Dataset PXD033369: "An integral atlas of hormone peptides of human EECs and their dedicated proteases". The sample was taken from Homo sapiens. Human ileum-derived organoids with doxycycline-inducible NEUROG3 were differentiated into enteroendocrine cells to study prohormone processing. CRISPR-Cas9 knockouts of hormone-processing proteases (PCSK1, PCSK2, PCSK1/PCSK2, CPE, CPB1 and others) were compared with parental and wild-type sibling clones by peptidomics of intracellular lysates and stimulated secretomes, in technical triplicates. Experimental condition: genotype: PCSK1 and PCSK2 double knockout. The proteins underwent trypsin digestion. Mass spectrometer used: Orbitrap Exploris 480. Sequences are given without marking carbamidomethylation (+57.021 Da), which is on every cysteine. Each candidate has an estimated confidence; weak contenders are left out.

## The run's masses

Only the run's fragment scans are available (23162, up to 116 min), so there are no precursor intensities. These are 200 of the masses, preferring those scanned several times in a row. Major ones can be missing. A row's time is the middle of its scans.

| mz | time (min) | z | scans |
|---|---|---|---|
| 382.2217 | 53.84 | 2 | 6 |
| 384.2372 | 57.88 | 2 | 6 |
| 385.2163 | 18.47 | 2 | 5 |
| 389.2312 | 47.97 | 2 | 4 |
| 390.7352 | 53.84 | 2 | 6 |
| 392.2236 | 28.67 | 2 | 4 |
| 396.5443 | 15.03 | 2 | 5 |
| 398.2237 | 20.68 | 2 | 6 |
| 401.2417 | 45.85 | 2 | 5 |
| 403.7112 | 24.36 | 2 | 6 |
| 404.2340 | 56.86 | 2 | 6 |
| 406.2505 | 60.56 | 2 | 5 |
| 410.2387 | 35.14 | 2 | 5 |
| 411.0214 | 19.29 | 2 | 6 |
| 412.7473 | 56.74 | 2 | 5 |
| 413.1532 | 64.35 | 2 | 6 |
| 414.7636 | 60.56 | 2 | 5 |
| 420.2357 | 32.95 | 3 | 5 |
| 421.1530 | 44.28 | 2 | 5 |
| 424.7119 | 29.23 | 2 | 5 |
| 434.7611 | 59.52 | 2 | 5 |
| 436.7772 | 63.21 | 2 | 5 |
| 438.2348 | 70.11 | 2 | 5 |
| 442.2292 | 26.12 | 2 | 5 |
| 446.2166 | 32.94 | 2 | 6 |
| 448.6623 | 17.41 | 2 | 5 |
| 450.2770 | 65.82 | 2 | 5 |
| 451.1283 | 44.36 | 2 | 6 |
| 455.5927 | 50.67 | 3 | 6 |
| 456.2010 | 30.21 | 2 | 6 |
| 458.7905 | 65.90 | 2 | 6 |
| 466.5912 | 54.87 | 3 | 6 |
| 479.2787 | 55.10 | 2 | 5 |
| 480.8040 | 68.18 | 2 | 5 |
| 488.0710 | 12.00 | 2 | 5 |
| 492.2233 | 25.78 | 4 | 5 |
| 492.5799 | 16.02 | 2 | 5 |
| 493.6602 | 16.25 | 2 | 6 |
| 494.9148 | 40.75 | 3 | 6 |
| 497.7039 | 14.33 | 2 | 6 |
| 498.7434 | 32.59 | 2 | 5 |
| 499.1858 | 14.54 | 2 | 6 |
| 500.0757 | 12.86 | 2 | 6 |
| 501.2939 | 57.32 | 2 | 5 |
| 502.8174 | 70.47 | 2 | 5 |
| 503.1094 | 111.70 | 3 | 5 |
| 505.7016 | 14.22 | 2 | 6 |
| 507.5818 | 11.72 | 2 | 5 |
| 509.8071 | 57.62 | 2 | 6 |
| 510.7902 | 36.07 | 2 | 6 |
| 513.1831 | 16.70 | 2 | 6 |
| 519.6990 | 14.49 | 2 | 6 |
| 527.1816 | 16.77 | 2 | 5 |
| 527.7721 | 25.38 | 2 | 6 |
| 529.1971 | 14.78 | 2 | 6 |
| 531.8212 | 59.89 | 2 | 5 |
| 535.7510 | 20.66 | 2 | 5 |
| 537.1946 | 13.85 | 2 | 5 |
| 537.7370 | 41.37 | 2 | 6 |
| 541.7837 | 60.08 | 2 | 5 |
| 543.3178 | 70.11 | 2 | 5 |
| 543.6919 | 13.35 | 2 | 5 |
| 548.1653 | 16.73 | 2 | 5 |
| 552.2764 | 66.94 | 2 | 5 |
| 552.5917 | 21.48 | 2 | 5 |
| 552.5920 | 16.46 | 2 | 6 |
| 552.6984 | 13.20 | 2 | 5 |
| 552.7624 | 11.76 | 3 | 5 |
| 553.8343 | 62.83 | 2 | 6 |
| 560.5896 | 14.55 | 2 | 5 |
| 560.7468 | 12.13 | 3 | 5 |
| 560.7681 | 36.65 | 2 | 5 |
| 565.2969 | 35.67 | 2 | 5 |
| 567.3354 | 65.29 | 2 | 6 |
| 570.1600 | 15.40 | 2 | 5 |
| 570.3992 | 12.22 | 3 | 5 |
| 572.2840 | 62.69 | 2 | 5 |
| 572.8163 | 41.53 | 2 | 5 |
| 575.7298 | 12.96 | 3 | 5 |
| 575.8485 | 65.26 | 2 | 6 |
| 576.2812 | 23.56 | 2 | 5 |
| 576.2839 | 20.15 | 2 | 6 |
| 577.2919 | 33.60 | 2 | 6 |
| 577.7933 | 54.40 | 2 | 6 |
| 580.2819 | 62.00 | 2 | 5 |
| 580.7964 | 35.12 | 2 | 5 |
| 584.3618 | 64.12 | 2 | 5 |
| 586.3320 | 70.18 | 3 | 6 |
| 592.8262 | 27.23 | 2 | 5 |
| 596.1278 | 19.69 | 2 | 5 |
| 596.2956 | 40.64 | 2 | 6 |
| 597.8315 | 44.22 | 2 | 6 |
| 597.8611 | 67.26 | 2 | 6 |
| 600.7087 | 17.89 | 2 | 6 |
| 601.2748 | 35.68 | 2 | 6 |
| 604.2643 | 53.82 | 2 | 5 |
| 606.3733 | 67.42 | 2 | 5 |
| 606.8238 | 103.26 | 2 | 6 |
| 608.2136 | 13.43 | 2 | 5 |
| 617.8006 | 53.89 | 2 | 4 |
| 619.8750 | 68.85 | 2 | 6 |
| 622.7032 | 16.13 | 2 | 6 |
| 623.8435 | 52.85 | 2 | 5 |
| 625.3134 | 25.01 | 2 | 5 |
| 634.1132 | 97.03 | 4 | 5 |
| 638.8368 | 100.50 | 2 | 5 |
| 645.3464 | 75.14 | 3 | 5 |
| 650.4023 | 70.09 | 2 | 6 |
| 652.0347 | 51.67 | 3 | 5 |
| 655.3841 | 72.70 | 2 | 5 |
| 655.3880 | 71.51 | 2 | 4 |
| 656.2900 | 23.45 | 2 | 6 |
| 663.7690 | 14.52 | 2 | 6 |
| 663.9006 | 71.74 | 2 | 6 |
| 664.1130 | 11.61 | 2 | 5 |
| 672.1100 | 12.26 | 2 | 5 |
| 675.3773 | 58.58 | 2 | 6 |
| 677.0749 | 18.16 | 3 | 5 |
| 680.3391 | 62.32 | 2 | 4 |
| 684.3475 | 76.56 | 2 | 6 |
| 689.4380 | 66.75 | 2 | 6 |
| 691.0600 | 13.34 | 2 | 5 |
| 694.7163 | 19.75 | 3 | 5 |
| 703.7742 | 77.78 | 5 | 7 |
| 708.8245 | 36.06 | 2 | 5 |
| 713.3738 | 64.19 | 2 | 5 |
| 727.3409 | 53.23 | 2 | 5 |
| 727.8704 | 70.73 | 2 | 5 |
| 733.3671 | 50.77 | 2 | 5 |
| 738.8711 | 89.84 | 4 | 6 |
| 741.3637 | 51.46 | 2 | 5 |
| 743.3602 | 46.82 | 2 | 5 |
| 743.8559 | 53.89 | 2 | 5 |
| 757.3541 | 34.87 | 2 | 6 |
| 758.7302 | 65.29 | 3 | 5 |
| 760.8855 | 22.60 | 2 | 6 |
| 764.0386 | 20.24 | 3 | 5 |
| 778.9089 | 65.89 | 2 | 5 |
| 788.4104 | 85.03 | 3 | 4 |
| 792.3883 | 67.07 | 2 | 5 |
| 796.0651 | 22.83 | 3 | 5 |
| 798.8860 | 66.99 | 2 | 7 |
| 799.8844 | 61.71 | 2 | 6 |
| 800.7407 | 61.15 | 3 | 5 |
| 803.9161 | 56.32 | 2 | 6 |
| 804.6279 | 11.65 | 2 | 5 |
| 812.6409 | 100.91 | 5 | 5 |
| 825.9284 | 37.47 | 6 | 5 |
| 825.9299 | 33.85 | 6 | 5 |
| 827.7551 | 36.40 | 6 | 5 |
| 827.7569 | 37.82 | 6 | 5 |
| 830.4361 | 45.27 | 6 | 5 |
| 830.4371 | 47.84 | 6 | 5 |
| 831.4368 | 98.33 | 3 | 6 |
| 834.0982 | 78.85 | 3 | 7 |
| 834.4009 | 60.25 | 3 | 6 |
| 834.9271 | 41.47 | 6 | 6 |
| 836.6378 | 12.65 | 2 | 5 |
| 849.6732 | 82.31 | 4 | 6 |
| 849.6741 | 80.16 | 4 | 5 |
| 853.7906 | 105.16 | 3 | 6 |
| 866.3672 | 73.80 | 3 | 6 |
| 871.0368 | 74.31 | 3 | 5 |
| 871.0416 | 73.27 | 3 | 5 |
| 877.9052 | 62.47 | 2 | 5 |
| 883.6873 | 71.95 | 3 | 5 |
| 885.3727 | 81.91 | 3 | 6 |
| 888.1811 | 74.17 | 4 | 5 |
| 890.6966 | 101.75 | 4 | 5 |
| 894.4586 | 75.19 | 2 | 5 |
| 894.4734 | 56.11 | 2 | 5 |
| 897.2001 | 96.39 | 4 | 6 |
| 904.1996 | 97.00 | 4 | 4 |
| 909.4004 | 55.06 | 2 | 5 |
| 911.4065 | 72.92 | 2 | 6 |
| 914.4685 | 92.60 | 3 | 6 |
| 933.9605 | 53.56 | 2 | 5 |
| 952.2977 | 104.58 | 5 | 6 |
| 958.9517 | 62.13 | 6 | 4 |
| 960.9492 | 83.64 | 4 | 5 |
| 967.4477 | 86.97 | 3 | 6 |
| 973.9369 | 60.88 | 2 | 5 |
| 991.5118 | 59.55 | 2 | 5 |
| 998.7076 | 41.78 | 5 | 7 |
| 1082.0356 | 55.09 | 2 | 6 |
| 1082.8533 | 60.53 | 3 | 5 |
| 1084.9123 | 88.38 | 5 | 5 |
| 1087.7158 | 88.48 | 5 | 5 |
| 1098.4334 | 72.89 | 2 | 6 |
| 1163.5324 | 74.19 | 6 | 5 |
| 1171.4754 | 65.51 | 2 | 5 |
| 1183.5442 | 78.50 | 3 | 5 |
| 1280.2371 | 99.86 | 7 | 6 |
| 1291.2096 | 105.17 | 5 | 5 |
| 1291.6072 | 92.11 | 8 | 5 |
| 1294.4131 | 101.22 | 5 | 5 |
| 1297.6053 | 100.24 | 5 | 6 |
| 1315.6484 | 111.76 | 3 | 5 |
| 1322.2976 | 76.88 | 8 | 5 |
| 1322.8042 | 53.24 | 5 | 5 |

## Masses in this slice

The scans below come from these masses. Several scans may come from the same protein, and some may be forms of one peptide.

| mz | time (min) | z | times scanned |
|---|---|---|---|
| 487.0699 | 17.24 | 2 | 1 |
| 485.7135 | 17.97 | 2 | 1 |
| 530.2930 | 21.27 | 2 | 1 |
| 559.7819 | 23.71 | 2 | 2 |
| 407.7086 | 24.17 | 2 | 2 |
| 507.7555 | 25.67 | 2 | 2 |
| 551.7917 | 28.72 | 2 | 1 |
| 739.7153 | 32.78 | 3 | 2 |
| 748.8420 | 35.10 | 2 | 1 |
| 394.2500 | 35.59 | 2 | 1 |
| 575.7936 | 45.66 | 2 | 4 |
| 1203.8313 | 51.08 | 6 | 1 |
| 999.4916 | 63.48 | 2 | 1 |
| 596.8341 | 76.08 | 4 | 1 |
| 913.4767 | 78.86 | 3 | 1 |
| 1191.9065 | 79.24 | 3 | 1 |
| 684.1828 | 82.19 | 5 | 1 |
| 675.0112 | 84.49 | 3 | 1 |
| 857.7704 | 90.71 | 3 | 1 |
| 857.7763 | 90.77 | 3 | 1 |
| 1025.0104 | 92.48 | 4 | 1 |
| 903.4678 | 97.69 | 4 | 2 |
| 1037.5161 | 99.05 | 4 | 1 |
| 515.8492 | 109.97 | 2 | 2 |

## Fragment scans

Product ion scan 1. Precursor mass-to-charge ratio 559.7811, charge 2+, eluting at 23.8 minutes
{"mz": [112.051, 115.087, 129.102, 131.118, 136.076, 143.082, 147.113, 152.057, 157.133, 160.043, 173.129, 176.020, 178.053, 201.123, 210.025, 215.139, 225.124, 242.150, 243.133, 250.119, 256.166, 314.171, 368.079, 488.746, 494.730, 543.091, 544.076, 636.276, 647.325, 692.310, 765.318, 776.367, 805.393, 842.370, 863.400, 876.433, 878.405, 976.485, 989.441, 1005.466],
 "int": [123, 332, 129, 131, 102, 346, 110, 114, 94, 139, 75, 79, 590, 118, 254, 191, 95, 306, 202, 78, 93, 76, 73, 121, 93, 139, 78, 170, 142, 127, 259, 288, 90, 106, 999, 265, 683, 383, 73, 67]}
Possible sequences:
  AALSEEELEK (prob. 99%)
Source protein: Eukaryotic translation initiation factor 4 gamma 1 (EIF4G1, Q04637)
Fragment matches: 863.400 is y7+; 976.485 is y8+; 143.082 is b2+; 115.087 is a2+; 776.367 is y6+; 647.325 is y5+; 129.102 is y1-H2O+; 488.746 is y8++; 147.113 is y1+; 256.166 is b3+
Apparently also in the isolation window: LEAIEDDSVK (2+), giving 243.133 is b2+; 314.171 is b3+; 692.310 is y6+; 805.393 is y7+; 876.433 is y8+

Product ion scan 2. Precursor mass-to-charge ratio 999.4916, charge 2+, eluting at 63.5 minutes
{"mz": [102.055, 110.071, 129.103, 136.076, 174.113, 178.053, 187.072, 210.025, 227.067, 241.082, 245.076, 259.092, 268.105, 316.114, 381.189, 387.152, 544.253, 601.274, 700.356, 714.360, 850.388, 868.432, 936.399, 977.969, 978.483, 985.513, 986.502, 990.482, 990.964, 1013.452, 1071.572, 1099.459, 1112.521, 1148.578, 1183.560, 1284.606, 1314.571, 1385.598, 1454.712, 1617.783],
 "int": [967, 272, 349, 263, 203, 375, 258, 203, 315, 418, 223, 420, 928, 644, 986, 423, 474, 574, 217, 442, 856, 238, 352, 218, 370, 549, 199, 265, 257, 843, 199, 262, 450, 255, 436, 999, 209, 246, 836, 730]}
Possible sequences:
  (carb)-SHLYGITAVYPYCPTGR (prob. 85%)
  other (prob. 15%)
Source protein: Nidogen-2 (NID2, Q14112)
Fragment matches: 1284.606 is y11+; 381.189 is b3+; 268.105 is b2+; 850.388 is y7+; 1013.452 is y8+; 1454.712 is y13+; 1617.783 is y14+; 601.274 is b5+; 985.513 is b9+; 544.253 is b4+; 1112.521 is y9+; 714.360 is b6+; 1183.560 is y10+; 110.071 is imm H; 990.482 is prec-H2O++; 136.076 is imm Y; 990.964 is prec-NH3++; 1148.578 is b10+; 868.432 is b8-H2O+

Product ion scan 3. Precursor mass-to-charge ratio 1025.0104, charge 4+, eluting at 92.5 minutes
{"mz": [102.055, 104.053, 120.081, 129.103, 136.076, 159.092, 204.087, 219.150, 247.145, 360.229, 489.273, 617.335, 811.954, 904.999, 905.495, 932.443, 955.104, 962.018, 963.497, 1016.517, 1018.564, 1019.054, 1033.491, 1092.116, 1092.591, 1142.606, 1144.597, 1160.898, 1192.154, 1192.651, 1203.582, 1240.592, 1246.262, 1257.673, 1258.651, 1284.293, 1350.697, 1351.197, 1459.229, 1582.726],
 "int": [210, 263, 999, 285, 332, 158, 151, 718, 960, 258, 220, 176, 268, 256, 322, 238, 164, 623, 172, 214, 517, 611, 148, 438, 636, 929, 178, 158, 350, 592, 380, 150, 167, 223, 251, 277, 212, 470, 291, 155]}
Possible sequences:
  VFIEGADAETFSEGEMVTFINWGNLNITKIHKNADGK picked at isotope +1 (prob. 85%)
  other (prob. 15%)
Source protein: Bifunctional glutamate/proline--tRNA ligase (EPRS1, P07814)
Fragment matches: 120.081 is imm F; 247.145 is b2+; 1142.606 is y20++; 219.150 is a2+; 962.018 is y17++; 1192.651 is y21++ 13C; 1018.564 is y18++; 1351.197 is y24++ 13C; 1192.154 is y21++; 905.495 is y16++ 13C; 129.103 is y1-H2O+; 811.954 is y15++; 104.053 is imm M; 360.229 is b3+; 904.999 is y16++; 932.443 is b9+; 1257.673 is y22++; 489.273 is b4+; 1350.697 is y24++; 102.055 is imm E; 617.335 is b6+; 1246.262 is y34+++; 159.092 is imm W; 1033.491 is b10+

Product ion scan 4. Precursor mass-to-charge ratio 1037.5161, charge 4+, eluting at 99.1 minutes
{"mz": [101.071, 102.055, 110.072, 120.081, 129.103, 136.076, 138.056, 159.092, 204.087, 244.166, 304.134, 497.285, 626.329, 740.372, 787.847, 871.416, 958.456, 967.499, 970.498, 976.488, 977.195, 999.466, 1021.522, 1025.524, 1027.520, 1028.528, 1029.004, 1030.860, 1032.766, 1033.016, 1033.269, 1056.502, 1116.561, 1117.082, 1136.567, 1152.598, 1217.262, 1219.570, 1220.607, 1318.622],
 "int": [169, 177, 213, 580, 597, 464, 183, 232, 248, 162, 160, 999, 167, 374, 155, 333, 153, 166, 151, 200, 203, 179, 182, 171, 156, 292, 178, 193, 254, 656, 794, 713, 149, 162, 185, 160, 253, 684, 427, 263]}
Possible sequences:
  EGNDLYHEMIESGVINLKDATSKVALVYGQMNEPPGAR picked at isotope +1 (prob. 50%)
  EGNDLYHEMIESGVIN(deam)LKDATSKVALVYGQMNEPPGAR (prob. 20%)
  EGN(deam)DLYHEMIESGVINLKDATSKVALVYGQMNEPPGAR (prob. 5%)
  other (prob. 25%)
Source protein: ATP synthase F(1) complex subunit beta, mitochondrial (ATP5F1B, P06576), if the peptide is right
Fragment matches, taking the likeliest candidate: 497.285 is y5+; 1033.269 is prec-NH3++++ 13C; 1056.502 is y10+; 1219.570 is y11+; 1033.016 is prec-NH3++++; 136.076 is imm Y; 740.372 is y7+; 871.416 is y8+; 1318.622 is y12+; 1032.766 is prec-H2O++++; 1217.262 is b33+++; 110.072 is imm H; 976.488 is b27+++; 1030.860 is b28+++; 999.466 is y9+; 102.055 is a1+; 101.071 is imm Q; 626.329 is y6+; 787.847 is b14++; 1116.561 is y21++

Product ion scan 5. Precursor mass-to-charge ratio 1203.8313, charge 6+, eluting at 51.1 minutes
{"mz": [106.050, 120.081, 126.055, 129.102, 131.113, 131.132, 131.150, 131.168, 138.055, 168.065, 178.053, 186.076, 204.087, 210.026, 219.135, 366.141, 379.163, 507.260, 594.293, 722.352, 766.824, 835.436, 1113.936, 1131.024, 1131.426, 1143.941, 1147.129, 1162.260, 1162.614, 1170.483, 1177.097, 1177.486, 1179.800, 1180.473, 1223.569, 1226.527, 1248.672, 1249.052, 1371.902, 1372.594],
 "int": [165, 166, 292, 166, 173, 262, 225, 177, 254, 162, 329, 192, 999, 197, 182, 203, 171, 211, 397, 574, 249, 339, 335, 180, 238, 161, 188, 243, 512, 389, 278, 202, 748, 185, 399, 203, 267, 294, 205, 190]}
Possible sequences: no confident match

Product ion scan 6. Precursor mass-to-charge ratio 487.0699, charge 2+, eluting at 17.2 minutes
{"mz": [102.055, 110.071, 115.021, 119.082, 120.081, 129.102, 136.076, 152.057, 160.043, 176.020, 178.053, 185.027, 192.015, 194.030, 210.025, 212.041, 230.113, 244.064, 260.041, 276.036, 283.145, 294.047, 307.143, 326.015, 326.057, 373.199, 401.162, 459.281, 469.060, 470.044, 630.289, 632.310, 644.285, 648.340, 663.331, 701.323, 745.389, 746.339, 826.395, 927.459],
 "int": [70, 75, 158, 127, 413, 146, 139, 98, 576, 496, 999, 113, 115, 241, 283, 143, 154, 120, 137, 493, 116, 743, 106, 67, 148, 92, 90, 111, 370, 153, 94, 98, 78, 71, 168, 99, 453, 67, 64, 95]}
Possible sequences: no peptide assigned

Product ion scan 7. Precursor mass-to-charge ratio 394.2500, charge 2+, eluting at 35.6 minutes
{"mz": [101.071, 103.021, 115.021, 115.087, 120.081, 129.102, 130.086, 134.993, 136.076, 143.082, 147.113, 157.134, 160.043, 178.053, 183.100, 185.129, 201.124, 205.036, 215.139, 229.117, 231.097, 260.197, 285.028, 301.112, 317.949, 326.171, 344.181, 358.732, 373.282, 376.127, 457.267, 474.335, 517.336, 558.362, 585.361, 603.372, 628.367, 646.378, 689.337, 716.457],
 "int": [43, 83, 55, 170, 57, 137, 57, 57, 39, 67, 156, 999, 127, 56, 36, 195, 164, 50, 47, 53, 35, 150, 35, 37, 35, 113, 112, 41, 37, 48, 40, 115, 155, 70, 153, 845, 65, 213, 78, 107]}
Possible sequences:
  AIETLIK (prob. 95%)
Source protein: Protein S100-A14 (S100A14, Q9HCY8) (or a close relative)
Fragment matches: 157.134 is a2+; 603.372 is y5+; 185.129 is b2+; 147.113 is y1+; 585.361 is y5-H2O+; 260.197 is y2+; 129.102 is y1-H2O+; 326.171 is IET-H2O internal; 344.181 is IET internal; 716.457 is y6+; 130.086 is y1-NH3+; 215.139 is TL internal; 358.732 is y6++; 457.267 is IETL internal; 373.282 is y3+; 231.097 is ET internal

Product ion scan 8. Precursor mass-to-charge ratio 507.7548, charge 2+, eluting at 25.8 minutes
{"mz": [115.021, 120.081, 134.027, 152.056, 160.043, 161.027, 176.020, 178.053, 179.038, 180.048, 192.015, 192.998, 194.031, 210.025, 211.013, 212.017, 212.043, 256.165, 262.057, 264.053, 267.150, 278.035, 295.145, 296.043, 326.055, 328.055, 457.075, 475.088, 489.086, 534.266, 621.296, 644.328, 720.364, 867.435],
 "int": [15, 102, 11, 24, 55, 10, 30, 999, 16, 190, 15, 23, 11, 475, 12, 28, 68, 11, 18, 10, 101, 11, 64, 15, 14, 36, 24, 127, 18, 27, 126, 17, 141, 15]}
Possible sequences:
  FFVSSSQGR (prob. 85%)
  other (prob. 15%)
Source protein: Basigin (BSG, P35613)
Fragment matches: 720.364 is y7+; 621.296 is y6+; 120.081 is imm F; 267.150 is a2+; 295.145 is b2+; 534.266 is y5+; 867.435 is y8+

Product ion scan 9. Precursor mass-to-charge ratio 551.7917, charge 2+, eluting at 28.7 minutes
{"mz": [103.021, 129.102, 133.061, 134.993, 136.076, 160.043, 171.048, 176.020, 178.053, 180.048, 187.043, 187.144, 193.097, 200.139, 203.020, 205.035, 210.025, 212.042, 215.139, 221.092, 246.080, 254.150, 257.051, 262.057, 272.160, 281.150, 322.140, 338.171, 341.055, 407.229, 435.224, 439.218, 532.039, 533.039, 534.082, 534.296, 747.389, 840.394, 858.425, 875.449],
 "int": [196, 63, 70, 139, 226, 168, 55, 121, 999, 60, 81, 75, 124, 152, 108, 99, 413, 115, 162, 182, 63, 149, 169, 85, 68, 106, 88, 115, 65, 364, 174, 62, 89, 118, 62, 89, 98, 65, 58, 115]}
Possible sequences:
  NLQSEVEGVK (prob. 60%)
  other (prob. 40%)
Source protein: Vesicle-associated membrane protein 8 (VAMP8, Q9BV40), if the peptide is right
Fragment matches: 200.139 is a2+; 875.449 is y8+; 747.389 is y7+; 129.102 is y1-H2O+; 858.425 is y8-NH3+

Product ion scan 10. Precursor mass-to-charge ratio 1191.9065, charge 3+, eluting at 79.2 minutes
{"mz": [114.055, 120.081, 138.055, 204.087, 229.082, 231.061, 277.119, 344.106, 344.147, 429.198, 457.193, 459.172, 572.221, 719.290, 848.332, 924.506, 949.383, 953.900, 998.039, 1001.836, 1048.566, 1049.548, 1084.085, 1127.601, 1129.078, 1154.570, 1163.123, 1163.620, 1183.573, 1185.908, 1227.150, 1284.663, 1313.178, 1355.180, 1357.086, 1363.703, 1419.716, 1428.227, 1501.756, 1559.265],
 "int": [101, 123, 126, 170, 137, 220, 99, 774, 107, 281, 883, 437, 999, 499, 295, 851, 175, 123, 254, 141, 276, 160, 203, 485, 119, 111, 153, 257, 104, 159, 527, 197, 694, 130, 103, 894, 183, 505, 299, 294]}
Possible sequences:
  (ac)-ADDLDFETGDAGASATFPMQCSALRKNGFVVLK (prob. 99%)
Source protein: Eukaryotic translation initiation factor 5A-1 (EIF5A, P63241) (or a close relative)
Fragment matches: 572.221 is b5+; 1363.703 is y26++; 457.193 is b4+; 924.506 is y16++; 344.106 is b3+; 1313.178 is y25++; 1227.150 is y23++; 1428.227 is y27++; 719.290 is b6+; 1127.601 is y20++; 459.172 is DDLD internal; 1501.756 is y28++; 848.332 is b7+; 1559.265 is y29++; 429.198 is a4+; 1048.566 is y18++; 1163.620 is y21++ 13C; 998.039 is y17++; 231.061 is DD internal; 1084.085 is y19++; 1284.663 is y24++; 1419.716 is y27-NH3++; 949.383 is b8+; 1185.908 is prec-H2O+++; 1163.123 is y21++; 229.082 is b2+; 1355.180 is y26-NH3++; 120.081 is imm F; 344.147 is DDL internal; 114.055 is b1+; 277.119 is FE internal

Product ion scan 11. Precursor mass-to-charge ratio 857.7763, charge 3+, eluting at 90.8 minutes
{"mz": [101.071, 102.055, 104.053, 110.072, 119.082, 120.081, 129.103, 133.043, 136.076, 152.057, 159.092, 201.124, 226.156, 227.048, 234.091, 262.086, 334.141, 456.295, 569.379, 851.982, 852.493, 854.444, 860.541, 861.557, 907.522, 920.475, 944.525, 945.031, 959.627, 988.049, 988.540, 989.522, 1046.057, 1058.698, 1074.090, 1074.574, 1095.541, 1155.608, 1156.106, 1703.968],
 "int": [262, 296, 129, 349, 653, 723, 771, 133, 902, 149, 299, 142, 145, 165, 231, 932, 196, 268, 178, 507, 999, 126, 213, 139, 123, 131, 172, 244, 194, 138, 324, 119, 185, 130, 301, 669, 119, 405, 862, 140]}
Possible sequences:
  TCYGDSGQPVDWFVVYKLPALR (prob. 90%)
Source protein: Deoxyribonuclease-2-alpha (DNASE2, O00115)
Fragment matches: 262.086 is b2+; 136.076 is imm Y; 1156.106 is y20++ 13C; 120.081 is imm F; 851.982 is y14++; 1155.608 is y20++; 159.092 is imm W; 456.295 is y4+; 101.071 is imm Q; 945.031 is y16++ 13C; 234.091 is a2+; 860.541 is y7+; 569.379 is y5+; 944.525 is y16++; 988.049 is y17++; 133.043 is imm C(cam)

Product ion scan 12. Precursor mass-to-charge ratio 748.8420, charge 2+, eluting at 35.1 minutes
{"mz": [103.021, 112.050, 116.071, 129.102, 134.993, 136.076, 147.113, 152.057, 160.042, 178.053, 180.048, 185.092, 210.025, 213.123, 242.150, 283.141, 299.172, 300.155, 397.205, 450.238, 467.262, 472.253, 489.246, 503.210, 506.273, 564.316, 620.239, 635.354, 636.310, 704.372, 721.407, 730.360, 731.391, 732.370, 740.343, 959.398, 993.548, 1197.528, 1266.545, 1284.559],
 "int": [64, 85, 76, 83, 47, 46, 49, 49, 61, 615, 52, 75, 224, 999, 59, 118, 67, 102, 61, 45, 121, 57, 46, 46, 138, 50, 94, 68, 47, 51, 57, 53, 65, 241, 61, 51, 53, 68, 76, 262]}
Possible sequences:
  DPIAKYCYGESPP (prob. 75%)
  other (prob. 25%)
Source protein: SREBP regulating gene protein (SPRING1, Q9H741), if the peptide is right
Fragment matches: 213.123 is y2+; 1284.559 is b11+; 300.155 is y3+; 116.071 is y1+; 1266.545 is b11-H2O+; 185.092 is a2+; 1197.528 is b10+; 397.205 is b4+; 136.076 is imm Y

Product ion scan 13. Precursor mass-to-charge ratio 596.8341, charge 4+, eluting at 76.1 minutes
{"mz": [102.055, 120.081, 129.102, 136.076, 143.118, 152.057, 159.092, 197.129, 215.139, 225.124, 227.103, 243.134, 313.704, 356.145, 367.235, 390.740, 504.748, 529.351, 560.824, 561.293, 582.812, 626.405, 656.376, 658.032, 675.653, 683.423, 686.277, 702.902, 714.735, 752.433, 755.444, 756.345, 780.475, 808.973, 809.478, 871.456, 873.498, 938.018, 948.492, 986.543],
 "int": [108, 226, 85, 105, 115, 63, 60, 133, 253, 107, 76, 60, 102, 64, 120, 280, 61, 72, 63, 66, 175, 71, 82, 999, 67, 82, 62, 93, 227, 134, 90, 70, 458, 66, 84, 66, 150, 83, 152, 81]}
Possible sequences:
  ELGLPEELVSRHPFPGPGLAIR (prob. 99%)
Source protein: GMP synthase [glutamine-hydrolyzing] (GMPS, P49915)
Fragment matches: 658.032 is y18+++; 780.475 is y8+; 390.740 is y8++; 215.139 is a2+; 714.735 is y20+++; 120.081 is imm F; 948.492 is b18-NH3++; 873.498 is y16++; 752.433 is y14++; 102.055 is a1+; 225.124 is b2-H2O+; 313.704 is y6++; 702.902 is y13++; 809.478 is y15++ 13C; 938.018 is y17++; 683.423 is y7+; 986.543 is y18++; 227.103 is PE internal; 529.351 is y5+; 626.405 is y6+; 871.456 is b16-NH3++; 808.973 is y15++; 356.145 is PEE internal; 243.134 is b2+

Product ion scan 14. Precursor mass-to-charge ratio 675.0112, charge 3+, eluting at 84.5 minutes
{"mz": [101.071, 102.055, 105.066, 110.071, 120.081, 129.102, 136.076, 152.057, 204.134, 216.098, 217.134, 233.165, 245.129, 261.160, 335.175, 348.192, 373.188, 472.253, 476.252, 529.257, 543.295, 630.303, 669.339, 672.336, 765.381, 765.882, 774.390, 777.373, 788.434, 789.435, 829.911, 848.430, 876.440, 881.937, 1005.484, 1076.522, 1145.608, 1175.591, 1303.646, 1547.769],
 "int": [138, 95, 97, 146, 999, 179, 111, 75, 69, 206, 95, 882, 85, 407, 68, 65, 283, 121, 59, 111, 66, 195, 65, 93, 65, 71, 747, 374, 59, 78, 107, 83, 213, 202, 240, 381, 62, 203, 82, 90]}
Possible sequences:
  FLSQPFQVAEVFTGHMGK (prob. 99%)
Source protein: ATP synthase F(1) complex subunit beta, mitochondrial (ATP5F1B, P06576)
Fragment matches: 120.081 is imm F; 233.165 is a2+; 774.390 is y14++; 261.160 is b2+; 1076.522 is y10+; 777.373 is y7+; 373.188 is QPF internal; 1005.484 is y9+; 876.440 is y8+; 216.098 is SQ internal; 1175.591 is y11+; 881.937 is y16++; 630.303 is y6+; 129.102 is y1-H2O+; 110.071 is imm H; 101.071 is imm Q; 472.253 is PFQV internal; 529.257 is y5+; 829.911 is y15-NH3++; 217.134 is PF-CO internal; 102.055 is imm E; 672.336 is PFQVAE internal; 1547.769 is y14+; 245.129 is PF internal; 848.430 is b7+; 1303.646 is y12+; 765.882 is y14-NH3++; 204.134 is y2+; 335.175 is y3+; 543.295 is PFQVA internal; 348.192 is b3+; 669.339 is prec-NH3+++; 765.381 is y14-H2O++; 476.252 is b4+

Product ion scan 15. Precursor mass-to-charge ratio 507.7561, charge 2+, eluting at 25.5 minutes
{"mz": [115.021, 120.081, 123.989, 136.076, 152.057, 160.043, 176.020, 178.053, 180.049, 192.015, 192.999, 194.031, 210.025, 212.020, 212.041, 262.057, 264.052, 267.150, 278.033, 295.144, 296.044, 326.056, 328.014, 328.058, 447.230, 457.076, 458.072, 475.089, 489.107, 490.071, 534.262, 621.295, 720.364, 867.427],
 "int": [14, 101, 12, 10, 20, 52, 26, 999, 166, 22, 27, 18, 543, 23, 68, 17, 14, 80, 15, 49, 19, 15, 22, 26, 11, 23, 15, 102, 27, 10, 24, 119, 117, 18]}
The same precursor as scan 8 and at about the same time. Recurring here: that scan's b2+, y5+, y6+, y7+ and y8+.
Possible sequences:
  FFVSSSQGR (prob. 90%)
Source protein: Basigin (BSG, P35613)
Fragment matches: 621.295 is y6+; 720.364 is y7+; 120.081 is imm F; 267.150 is a2+; 295.144 is b2+; 534.262 is y5+; 867.427 is y8+; 447.230 is y4+

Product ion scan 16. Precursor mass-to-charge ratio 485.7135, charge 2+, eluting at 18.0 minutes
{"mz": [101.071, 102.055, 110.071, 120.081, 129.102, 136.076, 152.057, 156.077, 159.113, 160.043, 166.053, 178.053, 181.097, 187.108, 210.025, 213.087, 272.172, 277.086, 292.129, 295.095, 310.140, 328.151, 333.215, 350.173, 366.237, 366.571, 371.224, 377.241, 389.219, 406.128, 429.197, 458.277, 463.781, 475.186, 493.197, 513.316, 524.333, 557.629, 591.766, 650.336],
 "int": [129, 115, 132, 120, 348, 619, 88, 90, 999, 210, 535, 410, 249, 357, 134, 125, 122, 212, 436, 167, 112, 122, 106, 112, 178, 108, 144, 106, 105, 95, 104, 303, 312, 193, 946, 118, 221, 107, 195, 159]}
Possible sequences: unknown

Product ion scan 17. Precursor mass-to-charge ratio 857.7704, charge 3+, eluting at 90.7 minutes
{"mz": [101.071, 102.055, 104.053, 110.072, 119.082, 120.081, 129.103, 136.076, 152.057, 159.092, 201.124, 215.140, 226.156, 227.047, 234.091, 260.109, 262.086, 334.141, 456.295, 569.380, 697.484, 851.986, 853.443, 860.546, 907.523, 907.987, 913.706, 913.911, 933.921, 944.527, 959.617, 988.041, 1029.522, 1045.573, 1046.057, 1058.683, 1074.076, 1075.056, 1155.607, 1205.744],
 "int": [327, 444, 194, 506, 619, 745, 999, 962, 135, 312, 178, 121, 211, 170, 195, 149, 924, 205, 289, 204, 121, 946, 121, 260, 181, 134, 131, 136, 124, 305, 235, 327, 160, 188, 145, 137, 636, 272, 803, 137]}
The same precursor as scan 11 and at about the same time. Recurring here: that scan's b2+, y4+, y5+, y7+, y14++, y16++, y17++ and y20++.
Possible sequences:
  TCYGDSGQPVDWFVVYKLPALR (prob. 99%)
Source protein: Deoxyribonuclease-2-alpha (DNASE2, O00115)
Fragment matches: 136.076 is imm Y; 851.986 is y14++; 262.086 is b2+; 1155.607 is y20++; 120.081 is imm F; 1074.076 is y19++; 101.071 is imm Q; 988.041 is y17++; 159.092 is imm W; 944.527 is y16++; 456.295 is y4+; 860.546 is y7+; 959.617 is y8+; 569.380 is y5+; 234.091 is a2+; 1045.573 is y18++; 907.523 is y15-NH3++; 1058.683 is y9+; 1205.744 is y10+; 697.484 is y6+

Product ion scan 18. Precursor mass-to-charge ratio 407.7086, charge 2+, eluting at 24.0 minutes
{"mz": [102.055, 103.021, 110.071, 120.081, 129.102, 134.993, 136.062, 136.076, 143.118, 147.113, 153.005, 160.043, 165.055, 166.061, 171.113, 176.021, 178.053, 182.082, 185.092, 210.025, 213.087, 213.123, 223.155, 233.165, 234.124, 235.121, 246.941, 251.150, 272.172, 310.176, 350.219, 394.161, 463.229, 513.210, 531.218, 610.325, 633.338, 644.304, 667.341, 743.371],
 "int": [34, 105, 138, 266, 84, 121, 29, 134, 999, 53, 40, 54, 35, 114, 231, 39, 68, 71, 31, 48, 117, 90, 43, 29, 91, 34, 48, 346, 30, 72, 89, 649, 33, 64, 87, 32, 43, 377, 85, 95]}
Possible sequences:
  FGTNFTK (prob. 65%)
  other (prob. 35%)
Source protein: Thioredoxin domain-containing protein 9 (TXNDC9, O14530), if the peptide is right
Fragment matches: 120.081 is imm F; 667.341 is y6+; 129.102 is y1-H2O+; 147.113 is y1+; 610.325 is y5+

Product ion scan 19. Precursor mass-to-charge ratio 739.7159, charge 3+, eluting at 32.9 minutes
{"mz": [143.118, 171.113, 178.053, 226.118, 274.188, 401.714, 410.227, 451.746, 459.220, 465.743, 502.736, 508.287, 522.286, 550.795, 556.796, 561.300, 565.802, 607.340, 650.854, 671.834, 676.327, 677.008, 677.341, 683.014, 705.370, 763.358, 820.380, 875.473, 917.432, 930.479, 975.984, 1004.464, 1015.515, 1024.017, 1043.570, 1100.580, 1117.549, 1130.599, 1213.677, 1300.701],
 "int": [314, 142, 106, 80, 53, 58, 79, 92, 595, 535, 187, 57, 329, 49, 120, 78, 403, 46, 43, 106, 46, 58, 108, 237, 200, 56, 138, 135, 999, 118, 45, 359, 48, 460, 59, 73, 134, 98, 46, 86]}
Possible sequences:
  AVPGPRAPEPQLSPGSDASEVR (prob. 90%)
Source protein: Epidermal growth factor receptor kinase substrate 8-like protein 1 (EPS8L1, Q8TE68)
Fragment matches: 917.432 is y9+; 459.220 is y9++; 1024.017 is y20++; 1004.464 is y10+; 143.118 is a2+; 683.014 is y20+++; 502.736 is y10++; 171.113 is b2+; 820.380 is y8+; 875.473 is b9+; 1117.549 is y11+; 671.834 is y13++; 1300.701 is b13+; 226.118 is PQ internal; 561.300 is y5+; 1100.580 is b11+; 763.358 is y7+; 274.188 is y2+; 550.795 is b11++; 607.340 is b12++; 676.327 is y6+; 1213.677 is b12+; 650.854 is b13++

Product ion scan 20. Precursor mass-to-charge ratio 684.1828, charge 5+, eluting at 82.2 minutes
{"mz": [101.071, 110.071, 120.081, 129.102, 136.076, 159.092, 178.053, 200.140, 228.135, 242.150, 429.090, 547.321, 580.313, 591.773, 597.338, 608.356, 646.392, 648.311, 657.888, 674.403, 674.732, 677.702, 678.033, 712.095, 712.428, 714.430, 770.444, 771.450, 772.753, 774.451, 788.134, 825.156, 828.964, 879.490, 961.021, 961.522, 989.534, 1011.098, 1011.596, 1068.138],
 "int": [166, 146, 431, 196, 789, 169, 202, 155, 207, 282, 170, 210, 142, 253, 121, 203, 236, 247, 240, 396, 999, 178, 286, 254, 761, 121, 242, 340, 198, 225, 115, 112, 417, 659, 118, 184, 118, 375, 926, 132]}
Possible sequences: no confident match

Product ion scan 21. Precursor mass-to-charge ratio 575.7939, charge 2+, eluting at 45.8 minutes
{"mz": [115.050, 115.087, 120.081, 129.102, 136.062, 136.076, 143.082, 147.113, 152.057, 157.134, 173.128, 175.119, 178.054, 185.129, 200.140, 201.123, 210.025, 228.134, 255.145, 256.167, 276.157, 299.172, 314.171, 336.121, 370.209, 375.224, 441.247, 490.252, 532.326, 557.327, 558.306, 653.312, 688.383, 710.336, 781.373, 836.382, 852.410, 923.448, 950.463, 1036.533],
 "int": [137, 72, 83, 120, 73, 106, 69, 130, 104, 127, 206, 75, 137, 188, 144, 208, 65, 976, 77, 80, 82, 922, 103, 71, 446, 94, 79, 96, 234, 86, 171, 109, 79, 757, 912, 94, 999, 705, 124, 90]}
Possible sequences: not identified

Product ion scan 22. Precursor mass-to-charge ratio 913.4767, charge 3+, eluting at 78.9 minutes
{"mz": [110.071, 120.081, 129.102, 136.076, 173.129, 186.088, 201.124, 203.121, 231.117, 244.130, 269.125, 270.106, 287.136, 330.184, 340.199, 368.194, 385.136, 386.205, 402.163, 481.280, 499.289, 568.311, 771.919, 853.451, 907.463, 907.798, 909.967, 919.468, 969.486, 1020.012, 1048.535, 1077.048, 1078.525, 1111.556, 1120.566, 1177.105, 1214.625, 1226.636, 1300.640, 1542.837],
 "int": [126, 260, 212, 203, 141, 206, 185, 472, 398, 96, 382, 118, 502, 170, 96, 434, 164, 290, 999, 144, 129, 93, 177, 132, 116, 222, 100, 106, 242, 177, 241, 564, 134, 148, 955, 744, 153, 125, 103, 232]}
Possible sequences: none found

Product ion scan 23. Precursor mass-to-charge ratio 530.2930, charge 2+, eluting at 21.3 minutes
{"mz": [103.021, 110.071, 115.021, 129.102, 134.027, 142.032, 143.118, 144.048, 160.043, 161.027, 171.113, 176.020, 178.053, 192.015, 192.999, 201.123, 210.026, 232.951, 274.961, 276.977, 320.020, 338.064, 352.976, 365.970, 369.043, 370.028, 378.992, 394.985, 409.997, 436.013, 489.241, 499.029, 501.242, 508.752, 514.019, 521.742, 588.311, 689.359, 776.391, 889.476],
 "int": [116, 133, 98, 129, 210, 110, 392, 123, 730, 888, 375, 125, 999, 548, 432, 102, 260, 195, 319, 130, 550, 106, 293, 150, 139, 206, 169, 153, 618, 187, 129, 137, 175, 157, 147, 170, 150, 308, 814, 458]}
Possible sequences:
  AVISTVERGAG (prob. 99%)
Source protein: Epidermal growth factor receptor kinase substrate 8-like protein 1 (EPS8L1, Q8TE68)
Fragment matches: 776.391 is y8+; 889.476 is y9+; 143.118 is a2+; 171.113 is b2+; 689.359 is y7+; 588.311 is y6+; 489.241 is y5+

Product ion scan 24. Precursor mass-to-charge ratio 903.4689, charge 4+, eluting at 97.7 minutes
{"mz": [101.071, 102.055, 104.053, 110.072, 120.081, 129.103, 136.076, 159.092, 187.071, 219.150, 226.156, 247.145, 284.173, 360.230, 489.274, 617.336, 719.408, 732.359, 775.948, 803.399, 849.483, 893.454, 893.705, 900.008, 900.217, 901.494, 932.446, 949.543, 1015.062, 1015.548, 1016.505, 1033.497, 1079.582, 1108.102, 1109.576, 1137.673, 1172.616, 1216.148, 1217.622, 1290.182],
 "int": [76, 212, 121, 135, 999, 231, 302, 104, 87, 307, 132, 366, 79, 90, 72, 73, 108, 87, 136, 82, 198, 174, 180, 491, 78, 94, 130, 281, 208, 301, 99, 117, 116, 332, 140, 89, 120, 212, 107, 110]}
Possible sequences:
  VFIEGADAETFSEGEMVTFINWGNLNITKIHK (prob. 99%)
Source protein: Bifunctional glutamate/proline--tRNA ligase (EPRS1, P07814)
Fragment matches: 120.081 is imm F; 900.008 is y15++; 247.145 is b2+; 1108.102 is y19++; 219.150 is a2+; 949.543 is y16++; 129.103 is y1-H2O+; 1216.148 is y21++; 102.055 is imm E; 1015.062 is y17++; 849.483 is y14++; 775.948 is y13++; 110.072 is imm H; 932.446 is b9+; 104.053 is imm M; 1172.616 is y20++; 1033.497 is b10+; 1079.582 is y18++; 719.408 is y12++; 159.092 is imm W; 360.230 is b3+; 1137.673 is y10+; 187.071 is EG internal; 732.359 is b7+; 803.399 is b8+; 284.173 is y2+; 617.336 is b6+; 489.274 is b4+

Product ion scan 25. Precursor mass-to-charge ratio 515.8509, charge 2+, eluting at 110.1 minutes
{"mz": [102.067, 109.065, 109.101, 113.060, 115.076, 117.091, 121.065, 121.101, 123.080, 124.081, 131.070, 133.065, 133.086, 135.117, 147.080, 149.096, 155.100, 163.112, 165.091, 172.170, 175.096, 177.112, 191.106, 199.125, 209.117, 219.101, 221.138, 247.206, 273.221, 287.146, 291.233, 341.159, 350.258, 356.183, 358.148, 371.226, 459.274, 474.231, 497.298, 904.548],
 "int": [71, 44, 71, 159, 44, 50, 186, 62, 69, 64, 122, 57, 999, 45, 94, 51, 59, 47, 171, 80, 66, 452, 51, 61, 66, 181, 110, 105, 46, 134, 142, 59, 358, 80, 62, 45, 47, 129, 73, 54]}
Possible sequences: none found

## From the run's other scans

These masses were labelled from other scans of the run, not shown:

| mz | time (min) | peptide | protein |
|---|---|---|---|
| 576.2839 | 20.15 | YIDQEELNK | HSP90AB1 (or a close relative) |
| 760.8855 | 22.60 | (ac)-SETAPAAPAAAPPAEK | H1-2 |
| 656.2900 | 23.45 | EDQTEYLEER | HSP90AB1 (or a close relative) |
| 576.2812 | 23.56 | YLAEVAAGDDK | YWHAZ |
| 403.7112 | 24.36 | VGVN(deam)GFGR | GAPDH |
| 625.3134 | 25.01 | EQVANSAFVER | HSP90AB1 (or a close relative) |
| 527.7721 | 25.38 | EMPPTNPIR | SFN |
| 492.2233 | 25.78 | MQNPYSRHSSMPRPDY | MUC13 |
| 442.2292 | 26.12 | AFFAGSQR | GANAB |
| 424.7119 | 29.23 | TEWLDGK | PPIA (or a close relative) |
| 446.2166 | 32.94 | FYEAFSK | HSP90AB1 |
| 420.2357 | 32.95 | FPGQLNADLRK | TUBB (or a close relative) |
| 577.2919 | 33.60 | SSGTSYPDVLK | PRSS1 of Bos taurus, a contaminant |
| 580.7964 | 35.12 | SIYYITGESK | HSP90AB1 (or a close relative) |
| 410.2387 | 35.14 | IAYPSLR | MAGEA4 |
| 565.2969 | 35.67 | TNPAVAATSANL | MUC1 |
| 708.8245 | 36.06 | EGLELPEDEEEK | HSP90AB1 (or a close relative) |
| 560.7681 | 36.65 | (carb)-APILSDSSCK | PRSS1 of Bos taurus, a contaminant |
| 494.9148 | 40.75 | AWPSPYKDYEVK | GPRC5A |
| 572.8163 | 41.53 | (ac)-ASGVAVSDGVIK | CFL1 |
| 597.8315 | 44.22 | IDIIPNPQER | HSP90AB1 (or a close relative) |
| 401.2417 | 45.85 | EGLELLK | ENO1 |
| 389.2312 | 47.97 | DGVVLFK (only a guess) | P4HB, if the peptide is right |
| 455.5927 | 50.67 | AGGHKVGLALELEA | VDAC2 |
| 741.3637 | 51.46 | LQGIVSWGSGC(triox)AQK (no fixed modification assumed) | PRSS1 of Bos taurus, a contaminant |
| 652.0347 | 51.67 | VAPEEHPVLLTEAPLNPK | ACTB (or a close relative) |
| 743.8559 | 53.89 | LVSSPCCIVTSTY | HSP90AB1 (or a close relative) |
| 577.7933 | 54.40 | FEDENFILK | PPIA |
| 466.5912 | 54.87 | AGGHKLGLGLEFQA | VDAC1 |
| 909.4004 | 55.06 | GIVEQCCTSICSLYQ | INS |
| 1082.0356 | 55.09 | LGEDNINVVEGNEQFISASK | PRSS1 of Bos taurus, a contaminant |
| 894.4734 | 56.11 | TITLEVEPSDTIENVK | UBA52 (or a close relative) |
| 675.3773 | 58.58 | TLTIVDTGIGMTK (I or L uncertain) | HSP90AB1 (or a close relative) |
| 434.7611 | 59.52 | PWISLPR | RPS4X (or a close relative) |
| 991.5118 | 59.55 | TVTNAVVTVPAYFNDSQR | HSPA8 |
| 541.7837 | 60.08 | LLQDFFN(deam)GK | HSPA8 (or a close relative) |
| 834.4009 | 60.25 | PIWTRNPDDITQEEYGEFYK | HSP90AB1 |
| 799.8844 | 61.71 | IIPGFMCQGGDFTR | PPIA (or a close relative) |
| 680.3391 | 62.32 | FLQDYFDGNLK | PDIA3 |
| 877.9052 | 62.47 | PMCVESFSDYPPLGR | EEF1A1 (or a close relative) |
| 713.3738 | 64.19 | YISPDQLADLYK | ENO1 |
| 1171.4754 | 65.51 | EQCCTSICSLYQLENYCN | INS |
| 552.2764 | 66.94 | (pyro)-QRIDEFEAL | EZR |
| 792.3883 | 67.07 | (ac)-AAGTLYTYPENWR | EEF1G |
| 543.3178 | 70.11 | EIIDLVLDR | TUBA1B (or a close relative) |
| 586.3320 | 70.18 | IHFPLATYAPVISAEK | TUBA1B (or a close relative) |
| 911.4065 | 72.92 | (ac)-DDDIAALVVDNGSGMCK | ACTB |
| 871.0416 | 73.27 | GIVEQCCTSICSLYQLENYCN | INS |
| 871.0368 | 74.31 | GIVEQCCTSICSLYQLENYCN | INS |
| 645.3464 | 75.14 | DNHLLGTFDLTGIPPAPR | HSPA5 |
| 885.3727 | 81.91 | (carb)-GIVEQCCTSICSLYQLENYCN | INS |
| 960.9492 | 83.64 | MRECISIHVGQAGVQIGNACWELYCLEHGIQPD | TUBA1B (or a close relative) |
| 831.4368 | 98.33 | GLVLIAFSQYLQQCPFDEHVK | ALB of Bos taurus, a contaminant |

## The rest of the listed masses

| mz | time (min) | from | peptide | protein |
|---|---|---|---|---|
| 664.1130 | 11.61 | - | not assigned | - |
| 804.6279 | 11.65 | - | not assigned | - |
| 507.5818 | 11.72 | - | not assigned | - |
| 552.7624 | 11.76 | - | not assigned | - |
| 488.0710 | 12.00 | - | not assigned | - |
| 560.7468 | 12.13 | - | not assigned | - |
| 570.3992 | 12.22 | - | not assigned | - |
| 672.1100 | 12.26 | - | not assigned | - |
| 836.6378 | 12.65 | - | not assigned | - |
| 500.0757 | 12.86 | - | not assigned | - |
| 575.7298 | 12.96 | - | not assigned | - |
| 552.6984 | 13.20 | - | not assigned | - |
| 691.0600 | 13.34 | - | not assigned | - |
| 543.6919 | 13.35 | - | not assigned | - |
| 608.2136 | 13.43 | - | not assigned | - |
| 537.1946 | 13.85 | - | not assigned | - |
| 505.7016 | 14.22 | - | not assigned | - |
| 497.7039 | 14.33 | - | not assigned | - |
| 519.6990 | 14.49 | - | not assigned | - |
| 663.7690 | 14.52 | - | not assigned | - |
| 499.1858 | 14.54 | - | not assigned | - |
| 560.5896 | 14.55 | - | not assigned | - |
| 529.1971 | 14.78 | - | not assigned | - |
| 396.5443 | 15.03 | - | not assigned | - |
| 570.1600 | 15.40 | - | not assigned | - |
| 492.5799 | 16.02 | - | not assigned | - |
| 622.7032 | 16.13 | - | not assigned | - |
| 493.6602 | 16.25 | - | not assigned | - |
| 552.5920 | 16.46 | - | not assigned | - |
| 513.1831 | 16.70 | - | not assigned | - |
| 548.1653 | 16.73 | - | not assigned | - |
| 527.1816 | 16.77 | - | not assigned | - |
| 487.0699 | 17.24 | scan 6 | not assigned | - |
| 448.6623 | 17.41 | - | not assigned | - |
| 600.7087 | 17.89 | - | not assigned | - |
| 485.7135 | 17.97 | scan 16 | not assigned | - |
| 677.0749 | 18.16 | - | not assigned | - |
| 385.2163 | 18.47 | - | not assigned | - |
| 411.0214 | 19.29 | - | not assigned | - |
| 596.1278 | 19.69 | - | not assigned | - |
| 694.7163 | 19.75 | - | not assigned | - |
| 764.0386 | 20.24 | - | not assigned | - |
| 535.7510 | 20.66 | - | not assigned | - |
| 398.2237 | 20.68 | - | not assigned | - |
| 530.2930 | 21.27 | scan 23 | AVISTVERGAG | EPS8L1 |
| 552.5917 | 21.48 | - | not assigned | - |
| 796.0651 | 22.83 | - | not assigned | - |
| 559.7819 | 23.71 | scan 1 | AALSEEELEK | EIF4G1 |
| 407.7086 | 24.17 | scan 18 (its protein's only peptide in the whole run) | FGTNFTK (uncertain) | TXNDC9, if the peptide is right (rests on one peptide) |
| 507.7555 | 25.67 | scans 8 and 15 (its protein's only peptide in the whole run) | FFVSSSQGR | BSG (rests on one peptide) |
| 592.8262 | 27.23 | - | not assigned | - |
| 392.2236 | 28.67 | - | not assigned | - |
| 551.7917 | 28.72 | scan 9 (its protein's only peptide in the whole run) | NLQSEVEGVK (uncertain) | VAMP8, if the peptide is right (rests on one peptide) |
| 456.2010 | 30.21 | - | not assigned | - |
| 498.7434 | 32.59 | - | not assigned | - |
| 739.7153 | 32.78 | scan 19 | AVPGPRAPEPQLSPGSDASEVR | EPS8L1 |
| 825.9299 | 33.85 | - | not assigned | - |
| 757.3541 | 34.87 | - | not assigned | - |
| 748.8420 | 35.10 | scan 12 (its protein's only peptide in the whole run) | DPIAKYCYGESPP (uncertain) | SPRING1, if the peptide is right (rests on one peptide) |
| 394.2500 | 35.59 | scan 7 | AIETLIK | S100A14 (or a close relative) |
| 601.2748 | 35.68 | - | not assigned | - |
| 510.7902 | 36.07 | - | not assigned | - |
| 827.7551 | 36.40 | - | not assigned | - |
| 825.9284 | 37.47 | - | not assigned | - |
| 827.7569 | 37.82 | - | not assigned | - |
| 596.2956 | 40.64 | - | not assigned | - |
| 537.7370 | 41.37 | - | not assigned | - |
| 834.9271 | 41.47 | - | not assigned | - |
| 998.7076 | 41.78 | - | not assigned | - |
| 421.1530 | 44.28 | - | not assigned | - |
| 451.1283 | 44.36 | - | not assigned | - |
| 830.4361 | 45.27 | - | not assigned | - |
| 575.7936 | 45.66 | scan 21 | not assigned | - |
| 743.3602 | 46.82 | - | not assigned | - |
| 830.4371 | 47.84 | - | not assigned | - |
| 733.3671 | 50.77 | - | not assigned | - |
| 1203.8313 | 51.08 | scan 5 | not assigned | - |
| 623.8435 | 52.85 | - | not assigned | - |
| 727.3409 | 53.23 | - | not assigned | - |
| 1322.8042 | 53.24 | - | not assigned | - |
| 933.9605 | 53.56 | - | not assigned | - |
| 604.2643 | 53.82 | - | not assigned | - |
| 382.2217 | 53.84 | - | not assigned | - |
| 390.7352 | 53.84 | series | likely an ethoxylated polymer, in a series 44.026 Da apart in neutral mass | - |
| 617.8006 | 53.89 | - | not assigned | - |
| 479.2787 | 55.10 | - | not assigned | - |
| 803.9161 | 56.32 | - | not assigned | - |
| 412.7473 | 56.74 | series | likely an ethoxylated polymer, in a series 44.026 Da apart in neutral mass | - |
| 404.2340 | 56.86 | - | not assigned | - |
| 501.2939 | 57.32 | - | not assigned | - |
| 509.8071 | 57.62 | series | likely an ethoxylated polymer, in a series 44.026 Da apart in neutral mass | - |
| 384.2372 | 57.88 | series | likely an ethoxylated polymer, in a series 44.026 Da apart in neutral mass | - |
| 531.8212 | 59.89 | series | likely an ethoxylated polymer, in a series 44.026 Da apart in neutral mass | - |
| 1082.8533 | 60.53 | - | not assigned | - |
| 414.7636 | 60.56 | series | likely an ethoxylated polymer, in a series 44.026 Da apart in neutral mass | - |
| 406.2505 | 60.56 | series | likely an ethoxylated polymer, in a series 44.026 Da apart in neutral mass | - |
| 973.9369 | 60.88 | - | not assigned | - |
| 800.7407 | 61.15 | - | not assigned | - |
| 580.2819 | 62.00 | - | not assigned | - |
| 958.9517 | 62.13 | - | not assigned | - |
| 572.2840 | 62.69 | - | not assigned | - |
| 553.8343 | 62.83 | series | likely an ethoxylated polymer, in a series 44.026 Da apart in neutral mass | - |
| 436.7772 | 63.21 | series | likely an ethoxylated polymer, in a series 44.026 Da apart in neutral mass | - |
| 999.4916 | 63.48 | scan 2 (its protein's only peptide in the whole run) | (carb)-SHLYGITAVYPYCPTGR | NID2 (rests on one peptide) |
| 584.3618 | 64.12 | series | likely an ethoxylated polymer, in a series 44.026 Da apart in neutral mass | - |
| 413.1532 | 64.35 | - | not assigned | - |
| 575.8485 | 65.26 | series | likely an ethoxylated polymer, in a series 44.026 Da apart in neutral mass | - |
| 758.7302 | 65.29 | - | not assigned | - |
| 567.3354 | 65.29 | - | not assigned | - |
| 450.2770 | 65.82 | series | likely an ethoxylated polymer, in a series 44.026 Da apart in neutral mass | - |
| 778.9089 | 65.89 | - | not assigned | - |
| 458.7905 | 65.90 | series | likely an ethoxylated polymer, in a series 44.026 Da apart in neutral mass | - |
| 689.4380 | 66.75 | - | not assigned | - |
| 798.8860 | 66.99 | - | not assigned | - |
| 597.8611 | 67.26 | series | likely an ethoxylated polymer, in a series 44.026 Da apart in neutral mass | - |
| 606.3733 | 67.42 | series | likely an ethoxylated polymer, in a series 44.026 Da apart in neutral mass | - |
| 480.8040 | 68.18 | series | likely an ethoxylated polymer, in a series 44.026 Da apart in neutral mass | - |
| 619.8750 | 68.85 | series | likely an ethoxylated polymer, in a series 44.026 Da apart in neutral mass | - |
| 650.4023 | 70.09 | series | likely an ethoxylated polymer, in a series 44.026 Da apart in neutral mass | - |
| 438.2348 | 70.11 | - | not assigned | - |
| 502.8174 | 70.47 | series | likely an ethoxylated polymer, in a series 44.026 Da apart in neutral mass | - |
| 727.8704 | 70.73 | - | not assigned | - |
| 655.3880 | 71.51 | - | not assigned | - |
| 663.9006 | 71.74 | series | likely an ethoxylated polymer, in a series 44.026 Da apart in neutral mass | - |
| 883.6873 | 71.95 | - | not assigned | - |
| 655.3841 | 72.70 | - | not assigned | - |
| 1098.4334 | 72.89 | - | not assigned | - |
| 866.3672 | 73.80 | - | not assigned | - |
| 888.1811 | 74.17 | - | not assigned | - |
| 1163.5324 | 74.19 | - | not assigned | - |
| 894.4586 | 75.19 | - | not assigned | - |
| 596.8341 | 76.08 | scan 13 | ELGLPEELVSRHPFPGPGLAIR | GMPS |
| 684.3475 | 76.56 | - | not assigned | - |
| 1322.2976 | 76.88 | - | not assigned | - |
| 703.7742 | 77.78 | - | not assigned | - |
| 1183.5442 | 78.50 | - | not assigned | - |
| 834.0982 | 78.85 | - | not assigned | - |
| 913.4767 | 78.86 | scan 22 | not assigned | - |
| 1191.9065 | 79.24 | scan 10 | (ac)-ADDLDFETGDAGASATFPMQCSALRKNGFVVLK | EIF5A (or a close relative) |
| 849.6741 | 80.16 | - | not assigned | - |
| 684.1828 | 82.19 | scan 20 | not assigned | - |
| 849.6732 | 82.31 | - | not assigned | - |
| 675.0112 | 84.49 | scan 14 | FLSQPFQVAEVFTGHMGK | ATP5F1B |
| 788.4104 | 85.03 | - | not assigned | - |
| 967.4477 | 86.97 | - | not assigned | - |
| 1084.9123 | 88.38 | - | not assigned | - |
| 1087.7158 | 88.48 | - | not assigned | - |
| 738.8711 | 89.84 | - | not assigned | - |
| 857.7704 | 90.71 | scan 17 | TCYGDSGQPVDWFVVYKLPALR | DNASE2 |
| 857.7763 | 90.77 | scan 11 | TCYGDSGQPVDWFVVYKLPALR | DNASE2 |
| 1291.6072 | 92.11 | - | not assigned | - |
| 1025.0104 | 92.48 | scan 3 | VFIEGADAETFSEGEMVTFINWGNLNITKIHKNADGK picked at isotope +1 | EPRS1 |
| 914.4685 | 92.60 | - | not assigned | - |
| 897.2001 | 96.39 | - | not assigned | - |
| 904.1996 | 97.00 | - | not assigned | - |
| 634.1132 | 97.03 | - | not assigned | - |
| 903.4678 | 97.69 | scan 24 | VFIEGADAETFSEGEMVTFINWGNLNITKIHK | EPRS1 |
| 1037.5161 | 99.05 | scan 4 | EGNDLYHEMIESGVINLKDATSKVALVYGQMNEPPGAR picked at isotope +1 (only a guess) | ATP5F1B, if the peptide is right |
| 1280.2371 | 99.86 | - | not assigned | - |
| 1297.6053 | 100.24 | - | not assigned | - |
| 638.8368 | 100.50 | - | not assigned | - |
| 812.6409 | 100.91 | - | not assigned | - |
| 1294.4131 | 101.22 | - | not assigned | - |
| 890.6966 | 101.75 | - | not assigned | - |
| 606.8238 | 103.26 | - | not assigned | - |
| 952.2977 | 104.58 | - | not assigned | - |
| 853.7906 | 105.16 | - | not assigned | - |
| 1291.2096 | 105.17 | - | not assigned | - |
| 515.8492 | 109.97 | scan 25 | not assigned | - |
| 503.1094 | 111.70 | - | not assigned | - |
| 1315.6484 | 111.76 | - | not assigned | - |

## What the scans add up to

- Scans 3 and 24: 2 peptides of Bifunctional glutamate/proline--tRNA ligase (EPRS1, P07814). These scans cover residues 550-586 of its 1512 residues.
- Scans 19 and 23: 2 peptides of Epidermal growth factor receptor kinase substrate 8-like protein 1 (EPS8L1, Q8TE68). These scans cover residues 198-208 and 619-640 of its 723 residues.